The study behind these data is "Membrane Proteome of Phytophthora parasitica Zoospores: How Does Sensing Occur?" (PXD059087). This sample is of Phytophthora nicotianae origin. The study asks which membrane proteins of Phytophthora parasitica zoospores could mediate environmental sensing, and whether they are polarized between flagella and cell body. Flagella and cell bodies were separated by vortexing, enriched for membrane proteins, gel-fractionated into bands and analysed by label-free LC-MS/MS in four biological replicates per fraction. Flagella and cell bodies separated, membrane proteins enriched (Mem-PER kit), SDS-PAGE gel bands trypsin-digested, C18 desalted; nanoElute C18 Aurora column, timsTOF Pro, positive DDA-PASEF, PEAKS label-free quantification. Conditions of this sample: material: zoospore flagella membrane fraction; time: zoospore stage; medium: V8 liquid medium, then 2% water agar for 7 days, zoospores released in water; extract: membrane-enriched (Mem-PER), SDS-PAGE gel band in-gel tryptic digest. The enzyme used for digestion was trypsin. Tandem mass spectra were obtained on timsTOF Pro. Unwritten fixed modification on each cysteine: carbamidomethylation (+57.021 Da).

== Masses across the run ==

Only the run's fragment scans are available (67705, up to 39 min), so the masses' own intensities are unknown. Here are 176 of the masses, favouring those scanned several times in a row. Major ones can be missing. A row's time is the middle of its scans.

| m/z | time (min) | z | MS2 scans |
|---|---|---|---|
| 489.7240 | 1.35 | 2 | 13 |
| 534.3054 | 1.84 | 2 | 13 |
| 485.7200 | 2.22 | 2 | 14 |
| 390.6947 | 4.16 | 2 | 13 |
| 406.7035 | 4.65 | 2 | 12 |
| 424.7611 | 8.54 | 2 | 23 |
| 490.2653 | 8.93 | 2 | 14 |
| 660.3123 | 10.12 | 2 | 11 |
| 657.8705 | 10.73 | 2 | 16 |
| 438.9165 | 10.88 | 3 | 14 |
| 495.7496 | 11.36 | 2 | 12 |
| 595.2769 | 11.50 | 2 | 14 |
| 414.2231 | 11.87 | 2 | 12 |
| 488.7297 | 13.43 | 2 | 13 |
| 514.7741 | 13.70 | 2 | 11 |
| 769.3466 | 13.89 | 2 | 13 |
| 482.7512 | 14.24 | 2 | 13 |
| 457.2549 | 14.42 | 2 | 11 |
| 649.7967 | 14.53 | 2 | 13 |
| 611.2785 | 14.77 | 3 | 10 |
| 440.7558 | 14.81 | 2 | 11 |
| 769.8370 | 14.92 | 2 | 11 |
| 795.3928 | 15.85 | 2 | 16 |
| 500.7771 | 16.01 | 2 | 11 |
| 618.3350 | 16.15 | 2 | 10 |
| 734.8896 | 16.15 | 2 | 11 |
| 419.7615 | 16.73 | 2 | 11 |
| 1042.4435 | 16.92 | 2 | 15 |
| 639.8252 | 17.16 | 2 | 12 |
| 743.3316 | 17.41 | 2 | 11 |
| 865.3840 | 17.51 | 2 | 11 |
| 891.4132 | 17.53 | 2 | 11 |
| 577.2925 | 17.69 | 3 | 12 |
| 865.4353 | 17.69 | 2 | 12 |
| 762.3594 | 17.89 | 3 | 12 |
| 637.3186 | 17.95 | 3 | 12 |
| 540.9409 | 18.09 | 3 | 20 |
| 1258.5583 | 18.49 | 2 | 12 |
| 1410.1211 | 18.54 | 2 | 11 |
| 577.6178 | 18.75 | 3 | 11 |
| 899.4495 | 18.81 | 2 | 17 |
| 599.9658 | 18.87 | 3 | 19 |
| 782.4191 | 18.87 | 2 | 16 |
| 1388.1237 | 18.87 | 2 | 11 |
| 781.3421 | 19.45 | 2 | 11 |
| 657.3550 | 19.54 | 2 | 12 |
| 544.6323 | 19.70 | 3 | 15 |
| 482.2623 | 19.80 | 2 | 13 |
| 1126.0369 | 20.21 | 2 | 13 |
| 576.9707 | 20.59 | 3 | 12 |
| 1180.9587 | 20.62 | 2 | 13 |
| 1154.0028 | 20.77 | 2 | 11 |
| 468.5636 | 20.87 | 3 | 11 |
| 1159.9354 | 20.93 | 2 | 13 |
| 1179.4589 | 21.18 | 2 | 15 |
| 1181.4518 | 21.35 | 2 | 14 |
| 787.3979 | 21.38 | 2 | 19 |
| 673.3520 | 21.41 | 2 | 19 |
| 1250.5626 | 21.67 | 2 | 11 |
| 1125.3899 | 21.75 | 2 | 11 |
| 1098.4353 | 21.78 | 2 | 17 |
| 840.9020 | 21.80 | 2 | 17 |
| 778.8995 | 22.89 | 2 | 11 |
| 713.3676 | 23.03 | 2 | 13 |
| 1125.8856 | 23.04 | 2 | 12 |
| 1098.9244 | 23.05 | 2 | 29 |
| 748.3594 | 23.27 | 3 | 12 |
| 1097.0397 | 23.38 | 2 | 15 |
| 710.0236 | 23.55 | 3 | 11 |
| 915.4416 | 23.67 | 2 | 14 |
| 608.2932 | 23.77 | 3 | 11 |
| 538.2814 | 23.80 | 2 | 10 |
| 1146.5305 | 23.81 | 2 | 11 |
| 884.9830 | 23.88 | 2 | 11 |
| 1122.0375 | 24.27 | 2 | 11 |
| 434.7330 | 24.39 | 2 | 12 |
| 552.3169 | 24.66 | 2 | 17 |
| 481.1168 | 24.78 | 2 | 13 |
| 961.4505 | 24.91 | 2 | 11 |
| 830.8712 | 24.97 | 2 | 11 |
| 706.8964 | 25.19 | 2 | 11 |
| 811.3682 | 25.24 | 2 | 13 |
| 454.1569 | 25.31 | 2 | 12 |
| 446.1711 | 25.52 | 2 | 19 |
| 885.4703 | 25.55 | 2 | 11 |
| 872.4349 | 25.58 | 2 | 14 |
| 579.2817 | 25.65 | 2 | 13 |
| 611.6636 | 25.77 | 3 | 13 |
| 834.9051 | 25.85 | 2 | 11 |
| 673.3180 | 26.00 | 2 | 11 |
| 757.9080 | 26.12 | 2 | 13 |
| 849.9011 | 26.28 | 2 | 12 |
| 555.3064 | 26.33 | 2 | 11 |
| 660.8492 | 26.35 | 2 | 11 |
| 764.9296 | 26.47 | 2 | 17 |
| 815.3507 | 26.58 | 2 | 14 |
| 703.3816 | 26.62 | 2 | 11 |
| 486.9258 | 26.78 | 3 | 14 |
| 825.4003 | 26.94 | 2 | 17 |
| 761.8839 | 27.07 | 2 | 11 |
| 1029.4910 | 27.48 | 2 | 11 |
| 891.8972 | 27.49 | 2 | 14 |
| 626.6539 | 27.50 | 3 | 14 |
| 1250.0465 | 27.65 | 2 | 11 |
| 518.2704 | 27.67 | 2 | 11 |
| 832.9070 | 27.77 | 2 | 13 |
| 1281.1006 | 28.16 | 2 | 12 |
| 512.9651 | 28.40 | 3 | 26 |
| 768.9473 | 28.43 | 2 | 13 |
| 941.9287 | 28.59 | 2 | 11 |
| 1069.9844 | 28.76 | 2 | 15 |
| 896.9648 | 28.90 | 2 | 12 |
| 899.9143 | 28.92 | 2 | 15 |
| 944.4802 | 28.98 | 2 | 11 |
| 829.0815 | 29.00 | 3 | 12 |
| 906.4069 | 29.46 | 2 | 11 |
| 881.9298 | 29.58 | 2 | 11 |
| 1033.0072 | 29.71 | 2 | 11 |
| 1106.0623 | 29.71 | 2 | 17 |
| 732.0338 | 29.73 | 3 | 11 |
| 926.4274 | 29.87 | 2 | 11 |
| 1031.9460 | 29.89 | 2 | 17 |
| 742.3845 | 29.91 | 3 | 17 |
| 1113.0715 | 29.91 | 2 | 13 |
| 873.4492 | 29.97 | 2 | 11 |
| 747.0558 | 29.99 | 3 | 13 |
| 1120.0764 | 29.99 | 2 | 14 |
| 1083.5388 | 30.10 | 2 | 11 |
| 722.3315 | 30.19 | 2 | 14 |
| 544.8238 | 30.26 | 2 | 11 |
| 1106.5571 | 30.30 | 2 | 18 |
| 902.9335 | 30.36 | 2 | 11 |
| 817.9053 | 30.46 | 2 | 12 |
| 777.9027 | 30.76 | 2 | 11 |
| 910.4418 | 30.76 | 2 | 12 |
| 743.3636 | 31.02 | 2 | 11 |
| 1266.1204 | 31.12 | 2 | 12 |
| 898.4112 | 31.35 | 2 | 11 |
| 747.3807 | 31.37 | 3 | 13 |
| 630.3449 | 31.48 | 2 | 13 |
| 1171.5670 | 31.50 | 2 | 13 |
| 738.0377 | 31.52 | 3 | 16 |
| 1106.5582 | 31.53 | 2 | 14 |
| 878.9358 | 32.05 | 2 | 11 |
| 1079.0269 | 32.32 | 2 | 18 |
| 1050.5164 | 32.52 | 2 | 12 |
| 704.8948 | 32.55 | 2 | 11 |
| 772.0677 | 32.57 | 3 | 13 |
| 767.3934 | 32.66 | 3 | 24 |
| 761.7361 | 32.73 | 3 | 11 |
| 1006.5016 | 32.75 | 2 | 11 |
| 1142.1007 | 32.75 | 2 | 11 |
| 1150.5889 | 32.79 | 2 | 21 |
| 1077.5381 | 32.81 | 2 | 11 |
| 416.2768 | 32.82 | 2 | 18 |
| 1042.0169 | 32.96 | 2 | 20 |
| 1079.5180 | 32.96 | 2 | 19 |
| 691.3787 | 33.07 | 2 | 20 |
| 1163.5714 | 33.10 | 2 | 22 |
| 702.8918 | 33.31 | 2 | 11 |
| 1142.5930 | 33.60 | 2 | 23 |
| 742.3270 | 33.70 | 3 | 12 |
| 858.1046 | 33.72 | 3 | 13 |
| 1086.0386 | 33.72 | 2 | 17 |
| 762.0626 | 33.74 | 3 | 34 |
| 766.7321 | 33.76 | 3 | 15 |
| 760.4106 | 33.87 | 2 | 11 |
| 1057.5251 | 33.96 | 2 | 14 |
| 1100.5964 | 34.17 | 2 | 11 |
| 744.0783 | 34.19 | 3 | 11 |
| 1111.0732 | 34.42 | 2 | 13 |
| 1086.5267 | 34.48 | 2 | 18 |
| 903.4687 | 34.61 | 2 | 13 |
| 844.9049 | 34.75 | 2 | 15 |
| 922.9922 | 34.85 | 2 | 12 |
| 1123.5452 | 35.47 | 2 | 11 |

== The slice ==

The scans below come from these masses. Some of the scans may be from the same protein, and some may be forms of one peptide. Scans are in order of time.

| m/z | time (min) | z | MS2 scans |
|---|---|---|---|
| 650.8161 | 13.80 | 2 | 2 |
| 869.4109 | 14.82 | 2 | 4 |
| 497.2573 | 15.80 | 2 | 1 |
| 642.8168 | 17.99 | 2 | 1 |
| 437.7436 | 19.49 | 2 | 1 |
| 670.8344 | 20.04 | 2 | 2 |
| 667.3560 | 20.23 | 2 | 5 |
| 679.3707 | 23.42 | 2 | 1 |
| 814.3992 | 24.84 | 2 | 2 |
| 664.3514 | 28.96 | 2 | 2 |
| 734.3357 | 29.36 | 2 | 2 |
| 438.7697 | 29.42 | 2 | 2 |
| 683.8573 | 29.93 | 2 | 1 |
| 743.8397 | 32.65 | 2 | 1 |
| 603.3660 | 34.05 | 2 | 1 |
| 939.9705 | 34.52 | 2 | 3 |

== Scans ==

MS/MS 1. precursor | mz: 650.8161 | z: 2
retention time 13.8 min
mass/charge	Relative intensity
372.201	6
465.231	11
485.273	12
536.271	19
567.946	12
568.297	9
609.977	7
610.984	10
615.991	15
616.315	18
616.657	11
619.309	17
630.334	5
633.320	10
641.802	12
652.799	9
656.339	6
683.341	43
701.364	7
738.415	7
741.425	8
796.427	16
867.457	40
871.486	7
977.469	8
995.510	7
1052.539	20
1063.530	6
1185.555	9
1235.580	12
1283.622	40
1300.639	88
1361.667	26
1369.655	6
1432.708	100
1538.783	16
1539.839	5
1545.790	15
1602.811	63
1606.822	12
Peak assignments:
- y5, 465.231
- y6 +A, 536.271
- y7 +F, 683.341
- y8 +L, 796.427
- y9 +A, 867.457
- y10 +Q, 995.510
- y11 +G, 1052.539
- y12-H2O^2+, 568.297
- b7-CH4SO, 701.364
- p-H2O^2+, 641.802
ID: M(ox)TGQALFASSGSK, firm, 99%
Protein: EF-hand domain-containing protein (L914_10993, W2N6S7)

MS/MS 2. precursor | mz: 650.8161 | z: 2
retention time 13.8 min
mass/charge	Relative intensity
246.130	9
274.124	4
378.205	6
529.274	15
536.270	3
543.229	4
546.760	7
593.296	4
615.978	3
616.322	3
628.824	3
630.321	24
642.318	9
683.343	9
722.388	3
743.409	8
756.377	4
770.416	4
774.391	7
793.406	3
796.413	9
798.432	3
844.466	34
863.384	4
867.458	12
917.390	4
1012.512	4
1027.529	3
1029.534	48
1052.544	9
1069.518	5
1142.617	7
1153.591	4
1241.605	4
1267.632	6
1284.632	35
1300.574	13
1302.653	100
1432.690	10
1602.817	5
Same precursor as scan 1 and at about the same time. Shared peaks include that scan's y6, y7, y8, y9 and y11.
Peak assignments:
- y4, 378.205
- y6 +AS, 536.270
- y7 +F, 683.343
- y8 +L, 796.413
- y9 +A, 867.458
- y11 +GQ, 1052.544
- y12 +T, 1153.591
ID: M(ox)TGQALFASSGSK, good, 90%
Protein: EF-hand domain-containing protein (L914_10993, W2N6S7)

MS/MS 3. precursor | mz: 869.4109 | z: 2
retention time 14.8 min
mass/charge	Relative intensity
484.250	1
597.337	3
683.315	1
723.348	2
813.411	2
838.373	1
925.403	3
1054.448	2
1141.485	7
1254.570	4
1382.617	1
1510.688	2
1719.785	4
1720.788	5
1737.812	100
Peak assignments:
- y6, 723.348
- y7 +D, 838.373
- y8 +S, 925.403
- y9 +E, 1054.448
- y10 +S, 1141.485
- y11 +L, 1254.570
- y12 +Q, 1382.617
- y13 +Q, 1510.688
- b5, 484.250
- b6 +L, 597.337
- b8 +SE, 813.411
- p, 1737.812
ID: VGAQQLSESDANAEYR, firm, 99%
Protein: EF-hand domain-containing protein (L914_10993, W2N6S7)

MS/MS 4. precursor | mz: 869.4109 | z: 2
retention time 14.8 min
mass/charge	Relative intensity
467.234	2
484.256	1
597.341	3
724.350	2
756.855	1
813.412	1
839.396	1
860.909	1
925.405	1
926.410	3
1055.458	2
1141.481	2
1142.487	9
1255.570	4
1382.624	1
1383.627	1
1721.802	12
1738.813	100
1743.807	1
The same precursor as scan 3 and at about the same time. Recurring here: scan 3's b5, b6, b8, y8, y10 and y12.
Peak assignments:
- y3 +EYR, 467.234
- y8, 925.405
- y10 +SE, 1141.481
- y12 +QL, 1382.624
- b5, 484.256
- b6 +L, 597.341
- b8 +SE, 813.412
- b14-NH3, 1383.627
- p-NH3^2+, 860.909
ID: VGAQQLSESDANAEYR, good, 90%
Protein: EF-hand domain-containing protein (L914_10993, W2N6S7)

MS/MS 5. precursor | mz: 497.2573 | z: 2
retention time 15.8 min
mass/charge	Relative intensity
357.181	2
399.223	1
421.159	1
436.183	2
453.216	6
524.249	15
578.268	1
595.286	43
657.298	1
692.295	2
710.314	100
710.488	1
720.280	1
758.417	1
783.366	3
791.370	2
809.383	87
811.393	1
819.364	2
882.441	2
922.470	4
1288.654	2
Peak assignments:
- y3 +YDR, 453.216
- y4 +A, 524.249
- y5 +A, 595.286
- y6 +D, 710.314
- y7 +V, 809.383
- y8 +L, 922.470
- b4, 399.223
- y3-NH3, 436.183
- y7-H2O, 791.370
- int VDAA, 357.181
ID: ALVDAAYDR, firm, 99%
Protein: EF-hand domain-containing protein (L914_10993, W2N6S7)

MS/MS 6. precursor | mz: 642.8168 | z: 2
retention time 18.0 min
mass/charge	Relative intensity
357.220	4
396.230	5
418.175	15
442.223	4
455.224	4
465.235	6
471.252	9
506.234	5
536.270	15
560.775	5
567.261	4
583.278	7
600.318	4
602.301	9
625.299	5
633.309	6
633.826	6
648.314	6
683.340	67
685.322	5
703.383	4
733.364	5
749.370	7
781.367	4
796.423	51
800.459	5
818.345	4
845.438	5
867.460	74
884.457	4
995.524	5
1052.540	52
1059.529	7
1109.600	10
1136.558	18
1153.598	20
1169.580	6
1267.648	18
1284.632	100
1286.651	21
Relative to scan 1, the neutral mass is about 16.00 Da lighter. Recurring here: scan 1's y5, y6, y7, y8, y9, y10 and y11.
Peak assignments:
- y5, 465.235
- y6 +A, 536.270
- y7 +F, 683.340
- y8 +L, 796.423
- y9 +A, 867.460
- y10 +Q, 995.524
- y11 +G, 1052.540
- y12 +T, 1153.598
- b4, 418.175
- b6 +AL, 602.301
- b7 +F, 749.370
- y12-NH3, 1136.558
- p, 1284.632
ID: MTGQALFASSGSK, firm, 99%
Protein: EF-hand domain-containing protein (L914_10993, W2N6S7)

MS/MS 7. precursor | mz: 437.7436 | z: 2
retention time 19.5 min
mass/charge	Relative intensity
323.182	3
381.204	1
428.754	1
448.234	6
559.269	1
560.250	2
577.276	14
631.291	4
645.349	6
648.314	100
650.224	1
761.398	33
Peak assignments:
- y3 +SWR, 448.234
- y4 +E, 577.276
- y5 +A, 648.314
- y6 +L, 761.398
- y6^2+, 381.204
- y4-H2O, 559.269
- y4-NH3, 560.250
- y5-NH3, 631.291
ID: LLAESWR, good, 95%
Protein: EF-hand domain-containing protein (L914_10993, W2N6S7)

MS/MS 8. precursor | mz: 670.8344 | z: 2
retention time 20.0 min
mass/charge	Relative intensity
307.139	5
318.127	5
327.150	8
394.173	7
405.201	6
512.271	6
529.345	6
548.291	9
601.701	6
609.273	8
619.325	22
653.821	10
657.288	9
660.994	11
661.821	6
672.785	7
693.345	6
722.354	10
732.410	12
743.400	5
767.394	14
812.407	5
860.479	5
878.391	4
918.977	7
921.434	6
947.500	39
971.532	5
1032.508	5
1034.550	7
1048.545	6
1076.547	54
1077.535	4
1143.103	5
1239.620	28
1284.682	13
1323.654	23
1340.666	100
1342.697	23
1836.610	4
Peak assignments:
- y2 +CK, 307.139
- y4 +QI, 548.291
- y5 +A, 619.325
- y6 +L, 732.410
- y7 +Q, 860.479
- y8 +S, 947.500
- y9 +E, 1076.547
- y10 +Y, 1239.620
- b8, 921.434
- p-H2O^2+, 661.821
ID: TYESQLAQICK, firm, 99%
Protein: Coatomer subunit zeta (AM587_10015591, W2K9U3)

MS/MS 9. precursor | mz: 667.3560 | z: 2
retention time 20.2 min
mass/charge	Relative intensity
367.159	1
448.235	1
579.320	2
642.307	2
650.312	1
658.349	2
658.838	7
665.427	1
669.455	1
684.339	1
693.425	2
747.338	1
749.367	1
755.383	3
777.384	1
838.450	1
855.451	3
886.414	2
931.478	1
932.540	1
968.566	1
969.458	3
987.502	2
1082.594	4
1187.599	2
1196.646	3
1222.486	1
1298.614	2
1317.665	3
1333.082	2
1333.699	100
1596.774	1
Peak assignments:
- y5, 579.320
- y7 +YL, 855.451
- y8 +L, 968.566
- y9 +N, 1082.594
- y10 +N, 1196.646
- b5, 642.307
- b6 +L, 755.383
- b7 +M, 886.414
- b10 +TVT, 1187.599
- y7-NH3, 838.450
- b8-H2O, 969.458
- p-H2O^2+, 658.349
- p-NH3^2+, 658.838
- p, 1333.699
ID: HNNLYLMTVTK, firm, 99%
Protein: SAGA-associated factor 29 (AM588_10007196, A0A0W8DNL8)

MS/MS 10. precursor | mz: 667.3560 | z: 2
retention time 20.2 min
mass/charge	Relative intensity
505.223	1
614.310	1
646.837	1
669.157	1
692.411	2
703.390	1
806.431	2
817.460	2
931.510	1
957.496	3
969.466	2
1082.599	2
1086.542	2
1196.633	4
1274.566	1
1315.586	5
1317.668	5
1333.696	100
Peak assignments:
- y6, 692.411
- y9 +NLY, 1082.599
- y10 +N, 1196.633
- b9, 1086.542
- b8-H2O, 969.466
- p, 1333.696
ID: HNNLYLMTVTK, good, 90%
Protein: SAGA-associated factor 29 (AM588_10007196, A0A0W8DNL8)

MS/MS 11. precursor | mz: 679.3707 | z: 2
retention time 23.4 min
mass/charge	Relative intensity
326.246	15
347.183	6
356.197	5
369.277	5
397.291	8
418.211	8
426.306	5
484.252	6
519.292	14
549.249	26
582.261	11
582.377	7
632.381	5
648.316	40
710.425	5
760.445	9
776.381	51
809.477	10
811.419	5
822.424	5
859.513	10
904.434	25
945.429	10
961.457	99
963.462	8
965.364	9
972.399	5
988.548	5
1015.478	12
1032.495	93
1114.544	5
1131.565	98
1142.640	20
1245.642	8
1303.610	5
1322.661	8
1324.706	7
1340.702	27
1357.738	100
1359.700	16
Peak assignments:
- y4, 418.211
- y5 +M, 549.249
- y6 +V, 648.316
- y7 +Q, 776.381
- y8 +Q, 904.434
- y9 +G, 961.457
- y10 +A, 1032.495
- y11 +V, 1131.565
- b3 +LLV, 326.246
- b7, 710.425
- y10-NH3, 1015.478
- y11-NH3, 1114.544
- p, 1357.738
- int QQV, 356.197
ID: LLVAGQQVMAGDR, firm, 99%
Protein: EF-hand domain-containing protein (L914_10993, W2N6S7)

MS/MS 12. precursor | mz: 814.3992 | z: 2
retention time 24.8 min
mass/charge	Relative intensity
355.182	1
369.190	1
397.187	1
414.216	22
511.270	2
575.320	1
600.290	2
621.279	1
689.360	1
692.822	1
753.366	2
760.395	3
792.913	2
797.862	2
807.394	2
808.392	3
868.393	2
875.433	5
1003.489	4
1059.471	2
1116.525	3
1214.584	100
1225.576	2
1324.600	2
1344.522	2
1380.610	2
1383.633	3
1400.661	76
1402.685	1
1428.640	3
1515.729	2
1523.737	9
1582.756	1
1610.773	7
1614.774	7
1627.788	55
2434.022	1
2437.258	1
Peak assignments:
- y5, 575.320
- y6 +N, 689.360
- y7 +A, 760.395
- y8 +D, 875.433
- y9 +Q, 1003.489
- y11 +PN, 1214.584
- y12 +W, 1400.661
- b3 +NLW, 414.216
- b4 +P, 511.270
- b6 +NQ, 753.366
- b7 +D, 868.393
- y12-NH3, 1383.633
- b3-NH3, 397.187
- p, 1627.788
ID: NLWPNQDANAEISR, firm, 99%
Protein: EF-hand domain-containing protein (L914_10993, W2N6S7)

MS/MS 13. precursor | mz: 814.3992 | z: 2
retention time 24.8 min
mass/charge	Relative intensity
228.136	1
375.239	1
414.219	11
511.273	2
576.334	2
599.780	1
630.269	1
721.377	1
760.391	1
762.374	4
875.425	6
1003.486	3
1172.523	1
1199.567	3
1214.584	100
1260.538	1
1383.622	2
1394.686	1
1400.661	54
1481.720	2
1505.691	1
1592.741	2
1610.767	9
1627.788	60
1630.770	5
Same precursor as scan 12 and at about the same time. The peaks in common include scan 12's b3, b4, y7, y8, y9, y11 and y12.
Peak assignments:
- y3 +ISR, 375.239
- y7, 760.391
- y8 +D, 875.425
- y9 +Q, 1003.486
- y11 +PN, 1214.584
- y12 +W, 1400.661
- b2 +NL, 228.136
- b3 +W, 414.219
- b4 +P, 511.273
- y12-NH3, 1383.622
- p, 1627.788
ID: NLWPNQDANAEISR, firm, 99%
Protein: EF-hand domain-containing protein (L914_10993, W2N6S7)

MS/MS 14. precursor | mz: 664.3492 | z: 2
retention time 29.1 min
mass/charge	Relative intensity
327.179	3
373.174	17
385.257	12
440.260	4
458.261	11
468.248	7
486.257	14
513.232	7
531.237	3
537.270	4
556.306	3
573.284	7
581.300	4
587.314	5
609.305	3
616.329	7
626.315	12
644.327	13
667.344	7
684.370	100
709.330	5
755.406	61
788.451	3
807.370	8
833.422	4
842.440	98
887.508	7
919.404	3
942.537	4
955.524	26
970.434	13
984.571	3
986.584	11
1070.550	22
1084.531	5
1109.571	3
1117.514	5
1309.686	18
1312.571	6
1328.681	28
Peak assignments:
- y3 +PLR, 385.257
- y5 +SD, 587.314
- y6 +P, 684.370
- y7 +A, 755.406
- y8 +S, 842.440
- y9 +L, 955.524
- y10 +D, 1070.550
- b4, 373.174
- b5 +L, 486.257
- b6 +S, 573.284
- b7 +A, 644.327
- y6-NH3, 667.344
- b5-H2O, 468.248
- b7-H2O, 626.315
- a5, 458.261
- a7, 616.329
ID: SGLDLSAPSDPLR, firm, 99%
Protein: EF-hand domain-containing protein (L914_10993, W2N6S7)

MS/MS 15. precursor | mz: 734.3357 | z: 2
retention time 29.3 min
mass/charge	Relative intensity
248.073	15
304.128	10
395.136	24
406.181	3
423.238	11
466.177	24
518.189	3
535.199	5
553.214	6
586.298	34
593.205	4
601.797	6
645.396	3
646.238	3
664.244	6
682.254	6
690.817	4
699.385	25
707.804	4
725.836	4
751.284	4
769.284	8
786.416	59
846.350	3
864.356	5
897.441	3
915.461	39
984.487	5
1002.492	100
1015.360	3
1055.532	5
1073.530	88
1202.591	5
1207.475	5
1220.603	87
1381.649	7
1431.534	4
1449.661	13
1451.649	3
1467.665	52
Peak assignments:
- y3 +TFR, 423.238
- y4 +Y, 586.298
- y5 +L, 699.385
- y6 +S, 786.416
- y7 +E, 915.461
- y8 +S, 1002.492
- y9 +A, 1073.530
- y10 +F, 1220.603
- y11^2+ +C, 690.817
- b2 +SC, 248.073
- b3 +F, 395.136
- b4 +A, 466.177
- b5 +S, 553.214
- b6 +E, 682.254
- b7 +S, 769.284
- y7-H2O, 897.441
- y8-H2O, 984.487
- y9-H2O, 1055.532
- y10-H2O, 1202.591
- y10-H2O^2+, 601.797
- b5-H2O, 535.199
- b6-H2O, 664.244
- b7-H2O, 751.284
- b8-H2O, 864.356
- p, 1467.665
ID: SCFASESLYTFR, firm, 99%
Protein: EF-hand domain-containing protein (L914_10993, W2N6S7)

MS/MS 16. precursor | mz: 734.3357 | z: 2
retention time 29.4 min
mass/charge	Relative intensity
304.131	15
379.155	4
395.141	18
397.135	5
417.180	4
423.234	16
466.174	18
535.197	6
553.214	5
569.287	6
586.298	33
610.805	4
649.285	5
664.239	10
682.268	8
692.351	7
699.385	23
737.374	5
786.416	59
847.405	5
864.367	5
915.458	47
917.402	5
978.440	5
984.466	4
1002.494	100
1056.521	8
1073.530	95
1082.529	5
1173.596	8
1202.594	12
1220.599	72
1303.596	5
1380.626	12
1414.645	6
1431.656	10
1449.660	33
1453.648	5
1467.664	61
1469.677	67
The same precursor as scan 15 and at about the same time. Shared peaks include scan 15's y3, y4, y5, y6, y7, y8, y9 and y10.
Peak assignments:
- y3 +TFR, 423.234
- y4 +Y, 586.298
- y5 +L, 699.385
- y6 +S, 786.416
- y7 +E, 915.458
- y8 +S, 1002.494
- y9 +A, 1073.530
- y10 +F, 1220.599
- y10^2+, 610.805
- y11 +C, 1380.626
- b3 +SCF, 395.141
- b4 +A, 466.174
- b5 +S, 553.214
- y8-H2O, 984.466
- y10-H2O, 1202.594
- b5-H2O, 535.197
- b6-H2O, 664.239
- b8-H2O, 864.367
- p, 1467.664
ID: SCFASESLYTFR, firm, 99%
Protein: EF-hand domain-containing protein (L914_10993, W2N6S7)

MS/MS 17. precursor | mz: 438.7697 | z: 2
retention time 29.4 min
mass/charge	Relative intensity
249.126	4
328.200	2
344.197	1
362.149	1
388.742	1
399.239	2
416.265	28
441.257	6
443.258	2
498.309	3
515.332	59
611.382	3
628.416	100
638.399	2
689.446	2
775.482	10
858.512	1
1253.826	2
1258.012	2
Peak assignments:
- y4, 416.265
- y5 +V, 515.332
- y6 +L, 628.416
- y7 +F, 775.482
- b2 +TF, 249.126
- y3-NH3, 328.200
- y4-NH3, 399.239
- y5-NH3, 498.309
- y6-NH3, 611.382
- b3-H2O, 344.197
- b4-H2O, 443.258
ID: TFLVALGR, firm, 99%
Protein: EF-hand domain-containing protein (L914_10993, W2N6S7)

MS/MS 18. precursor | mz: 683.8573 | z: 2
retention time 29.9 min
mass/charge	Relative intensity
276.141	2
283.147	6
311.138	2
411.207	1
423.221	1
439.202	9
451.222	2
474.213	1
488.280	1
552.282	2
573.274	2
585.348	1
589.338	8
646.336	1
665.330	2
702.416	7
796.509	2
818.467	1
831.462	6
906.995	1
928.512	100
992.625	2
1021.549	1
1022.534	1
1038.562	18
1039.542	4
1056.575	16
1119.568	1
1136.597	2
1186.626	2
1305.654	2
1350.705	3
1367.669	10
Peak assignments:
- y4, 488.280
- y5 +T, 589.338
- y6 +L, 702.416
- y7 +E, 831.462
- y8 +P, 928.512
- y9 +Q, 1056.575
- b2 +YF, 311.138
- b3 +Q, 439.202
- y9-H2O, 1038.562
- y9-NH3, 1039.542
- y10-NH3, 1186.626
- a2, 283.147
- a3, 411.207
ID: YFQPELTLEAR, firm, 99%
Protein: Coatomer subunit zeta (AM587_10015591, W2K9U3)

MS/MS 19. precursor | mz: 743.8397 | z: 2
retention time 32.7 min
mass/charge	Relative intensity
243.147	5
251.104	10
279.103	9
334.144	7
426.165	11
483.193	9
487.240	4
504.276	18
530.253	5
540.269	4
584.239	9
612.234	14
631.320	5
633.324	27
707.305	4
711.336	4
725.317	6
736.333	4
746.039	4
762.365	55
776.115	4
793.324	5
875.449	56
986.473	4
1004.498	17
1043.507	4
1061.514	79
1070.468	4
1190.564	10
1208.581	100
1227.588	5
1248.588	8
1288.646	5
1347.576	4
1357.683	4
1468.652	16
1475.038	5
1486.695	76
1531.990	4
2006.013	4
Peak assignments:
- y4, 504.276
- y5 +E, 633.324
- y6 +E, 762.365
- y7 +L, 875.449
- y8 +E, 1004.498
- y9 +G, 1061.514
- y10 +F, 1208.581
- b2 +DY, 279.103
- b3 +F, 426.165
- b4 +G, 483.193
- b5 +E, 612.234
- b6 +L, 725.317
- y8-H2O, 986.473
- y9-H2O, 1043.507
- y10-H2O, 1190.564
- b6-H2O, 707.305
- a2, 251.104
- a5, 584.239
ID: DYFGELEEESIR, firm, 99%
Protein: SAGA-associated factor 29 (AM588_10007196, A0A0W8DNL8)

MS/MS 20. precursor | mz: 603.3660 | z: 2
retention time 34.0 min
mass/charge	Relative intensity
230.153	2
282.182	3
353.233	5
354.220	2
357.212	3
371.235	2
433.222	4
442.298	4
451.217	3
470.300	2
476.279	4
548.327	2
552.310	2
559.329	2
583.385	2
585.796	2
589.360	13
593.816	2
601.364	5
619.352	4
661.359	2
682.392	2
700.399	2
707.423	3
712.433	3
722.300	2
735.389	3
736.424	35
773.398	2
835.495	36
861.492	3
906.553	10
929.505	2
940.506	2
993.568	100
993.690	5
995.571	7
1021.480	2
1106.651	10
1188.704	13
Peak assignments:
- y4, 476.279
- y5 +I, 589.360
- y6 +F, 736.424
- y7 +V, 835.495
- y9 +SA, 993.568
- y10 +L, 1106.651
- b4, 371.235
- b5 +V, 470.300
- y3-H2O, 357.212
- b3-H2O, 282.182
- b7-H2O, 712.433
ID: VLSAVFITDLK, firm, 99%
Protein: SAGA-associated factor 29 (AM588_10007196, A0A0W8DNL8)

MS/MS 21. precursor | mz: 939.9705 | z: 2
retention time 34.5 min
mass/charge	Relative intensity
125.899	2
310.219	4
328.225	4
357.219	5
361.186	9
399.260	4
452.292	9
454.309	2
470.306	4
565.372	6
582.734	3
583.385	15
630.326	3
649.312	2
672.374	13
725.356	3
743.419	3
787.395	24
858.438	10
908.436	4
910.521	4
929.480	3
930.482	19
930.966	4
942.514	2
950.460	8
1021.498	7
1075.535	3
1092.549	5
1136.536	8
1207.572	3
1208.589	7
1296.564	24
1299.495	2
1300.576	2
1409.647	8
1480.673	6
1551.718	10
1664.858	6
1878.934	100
Peak assignments:
- y3 +DAR, 361.186
- y6 +PTI, 672.374
- y7 +D, 787.395
- y8 +Y, 950.460
- y9 +A, 1021.498
- y10 +D, 1136.536
- y11 +C, 1296.564
- y12 +L, 1409.647
- y13 +A, 1480.673
- y14 +A, 1551.718
- b3 +LTL, 328.225
- b4 +A, 399.260
- b5 +A, 470.306
- b6 +L, 583.385
- b7 +C, 743.419
- b8 +D, 858.438
- b9 +A, 929.480
- b10 +Y, 1092.549
- b11 +D, 1207.572
- b3-H2O, 310.219
- b5-H2O, 452.292
- b6-H2O, 565.372
- p-H2O^2+, 930.966
- p, 1878.934
ID: LTLAALCDAYDPTIDAR, firm, 99%
Protein: EF-hand domain-containing protein (L914_10993, W2N6S7)

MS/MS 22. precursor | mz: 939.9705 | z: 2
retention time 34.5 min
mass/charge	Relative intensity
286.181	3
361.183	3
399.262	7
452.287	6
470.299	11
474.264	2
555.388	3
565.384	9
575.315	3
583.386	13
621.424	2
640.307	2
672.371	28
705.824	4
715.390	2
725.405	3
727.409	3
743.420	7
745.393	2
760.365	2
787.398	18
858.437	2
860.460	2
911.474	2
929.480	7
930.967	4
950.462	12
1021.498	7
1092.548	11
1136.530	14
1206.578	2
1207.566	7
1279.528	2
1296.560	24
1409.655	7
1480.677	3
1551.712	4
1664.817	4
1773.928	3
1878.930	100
Same precursor as scan 21 and at about the same time. The peaks in common include scan 21's y7, y8, y9, y10, y11, y12, y13 and y14.
Peak assignments:
- y3 +DAR, 361.183
- y4 +I, 474.264
- y5 +T, 575.315
- y6 +P, 672.371
- y7 +D, 787.398
- y8 +Y, 950.462
- y9 +A, 1021.498
- y10 +D, 1136.530
- y11 +C, 1296.560
- y12 +L, 1409.655
- y13 +A, 1480.677
- y14 +A, 1551.712
- y15 +L, 1664.817
- b4, 399.262
- b5 +A, 470.299
- b6 +L, 583.386
- b7 +C, 743.420
- b8 +D, 858.437
- b9 +A, 929.480
- b10 +Y, 1092.548
- b11 +D, 1207.566
- y11-NH3, 1279.528
- b5-H2O, 452.287
- b7-H2O, 725.405
- b9-H2O, 911.474
- a6, 555.388
- p-H2O^2+, 930.967
- p, 1878.930
ID: LTLAALCDAYDPTIDAR, firm, 99%
Protein: EF-hand domain-containing protein (L914_10993, W2N6S7)

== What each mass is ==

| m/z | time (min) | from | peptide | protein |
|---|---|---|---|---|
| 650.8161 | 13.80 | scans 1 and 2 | M(ox)TGQALFASSGSK | EF-hand domain-containing protein (W2N6S7) |
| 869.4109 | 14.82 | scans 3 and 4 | VGAQQLSESDANAEYR | EF-hand domain-containing protein (W2N6S7) |
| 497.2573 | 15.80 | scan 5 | ALVDAAYDR | EF-hand domain-containing protein (W2N6S7) |
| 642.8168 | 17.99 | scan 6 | MTGQALFASSGSK | EF-hand domain-containing protein (W2N6S7) |
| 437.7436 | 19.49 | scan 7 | LLAESWR | EF-hand domain-containing protein (W2N6S7) |
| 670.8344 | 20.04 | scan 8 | TYESQLAQICK | Coatomer subunit zeta (W2K9U3) |
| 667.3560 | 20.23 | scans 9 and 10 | HNNLYLMTVTK | SAGA-associated factor 29 (A0A0W8DNL8) |
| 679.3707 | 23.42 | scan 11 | LLVAGQQVMAGDR | EF-hand domain-containing protein (W2N6S7) |
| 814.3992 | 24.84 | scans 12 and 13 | NLWPNQDANAEISR | EF-hand domain-containing protein (W2N6S7) |
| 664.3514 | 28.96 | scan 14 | SGLDLSAPSDPLR | EF-hand domain-containing protein (W2N6S7) |
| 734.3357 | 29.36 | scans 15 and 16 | SCFASESLYTFR | EF-hand domain-containing protein (W2N6S7) |
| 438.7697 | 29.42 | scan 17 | TFLVALGR | EF-hand domain-containing protein (W2N6S7) |
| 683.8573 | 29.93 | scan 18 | YFQPELTLEAR | Coatomer subunit zeta (W2K9U3) |
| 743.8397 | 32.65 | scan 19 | DYFGELEEESIR | SAGA-associated factor 29 (A0A0W8DNL8) |
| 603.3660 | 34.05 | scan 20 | VLSAVFITDLK | SAGA-associated factor 29 (A0A0W8DNL8) |
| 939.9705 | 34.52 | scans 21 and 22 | LTLAALCDAYDPTIDAR | EF-hand domain-containing protein (W2N6S7) |

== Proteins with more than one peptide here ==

- Scans 1, 2, 3, 4, 5, 6, 7, 11, 12, 13, 14, 15, 16, 17, 21 and 22: 10 peptides of EF-hand domain-containing protein (L914_10993, W2N6S7). These scans cover residues 135-147, 219-231, 238-250, 330-349, 415-423, 433-479 and 502-508 of its 508 residues.
- Scans 8 and 18: 2 peptides of Coatomer subunit zeta (AM587_10015591, W2K9U3). These scans cover residues 19-29 and 31-41 of its 158 residues.
- Scans 9, 10, 19 and 20: 3 peptides of SAGA-associated factor 29 (AM588_10007196, A0A0W8DNL8). These scans cover residues 2-12, 77-87 and 108-119 of its 441 residues.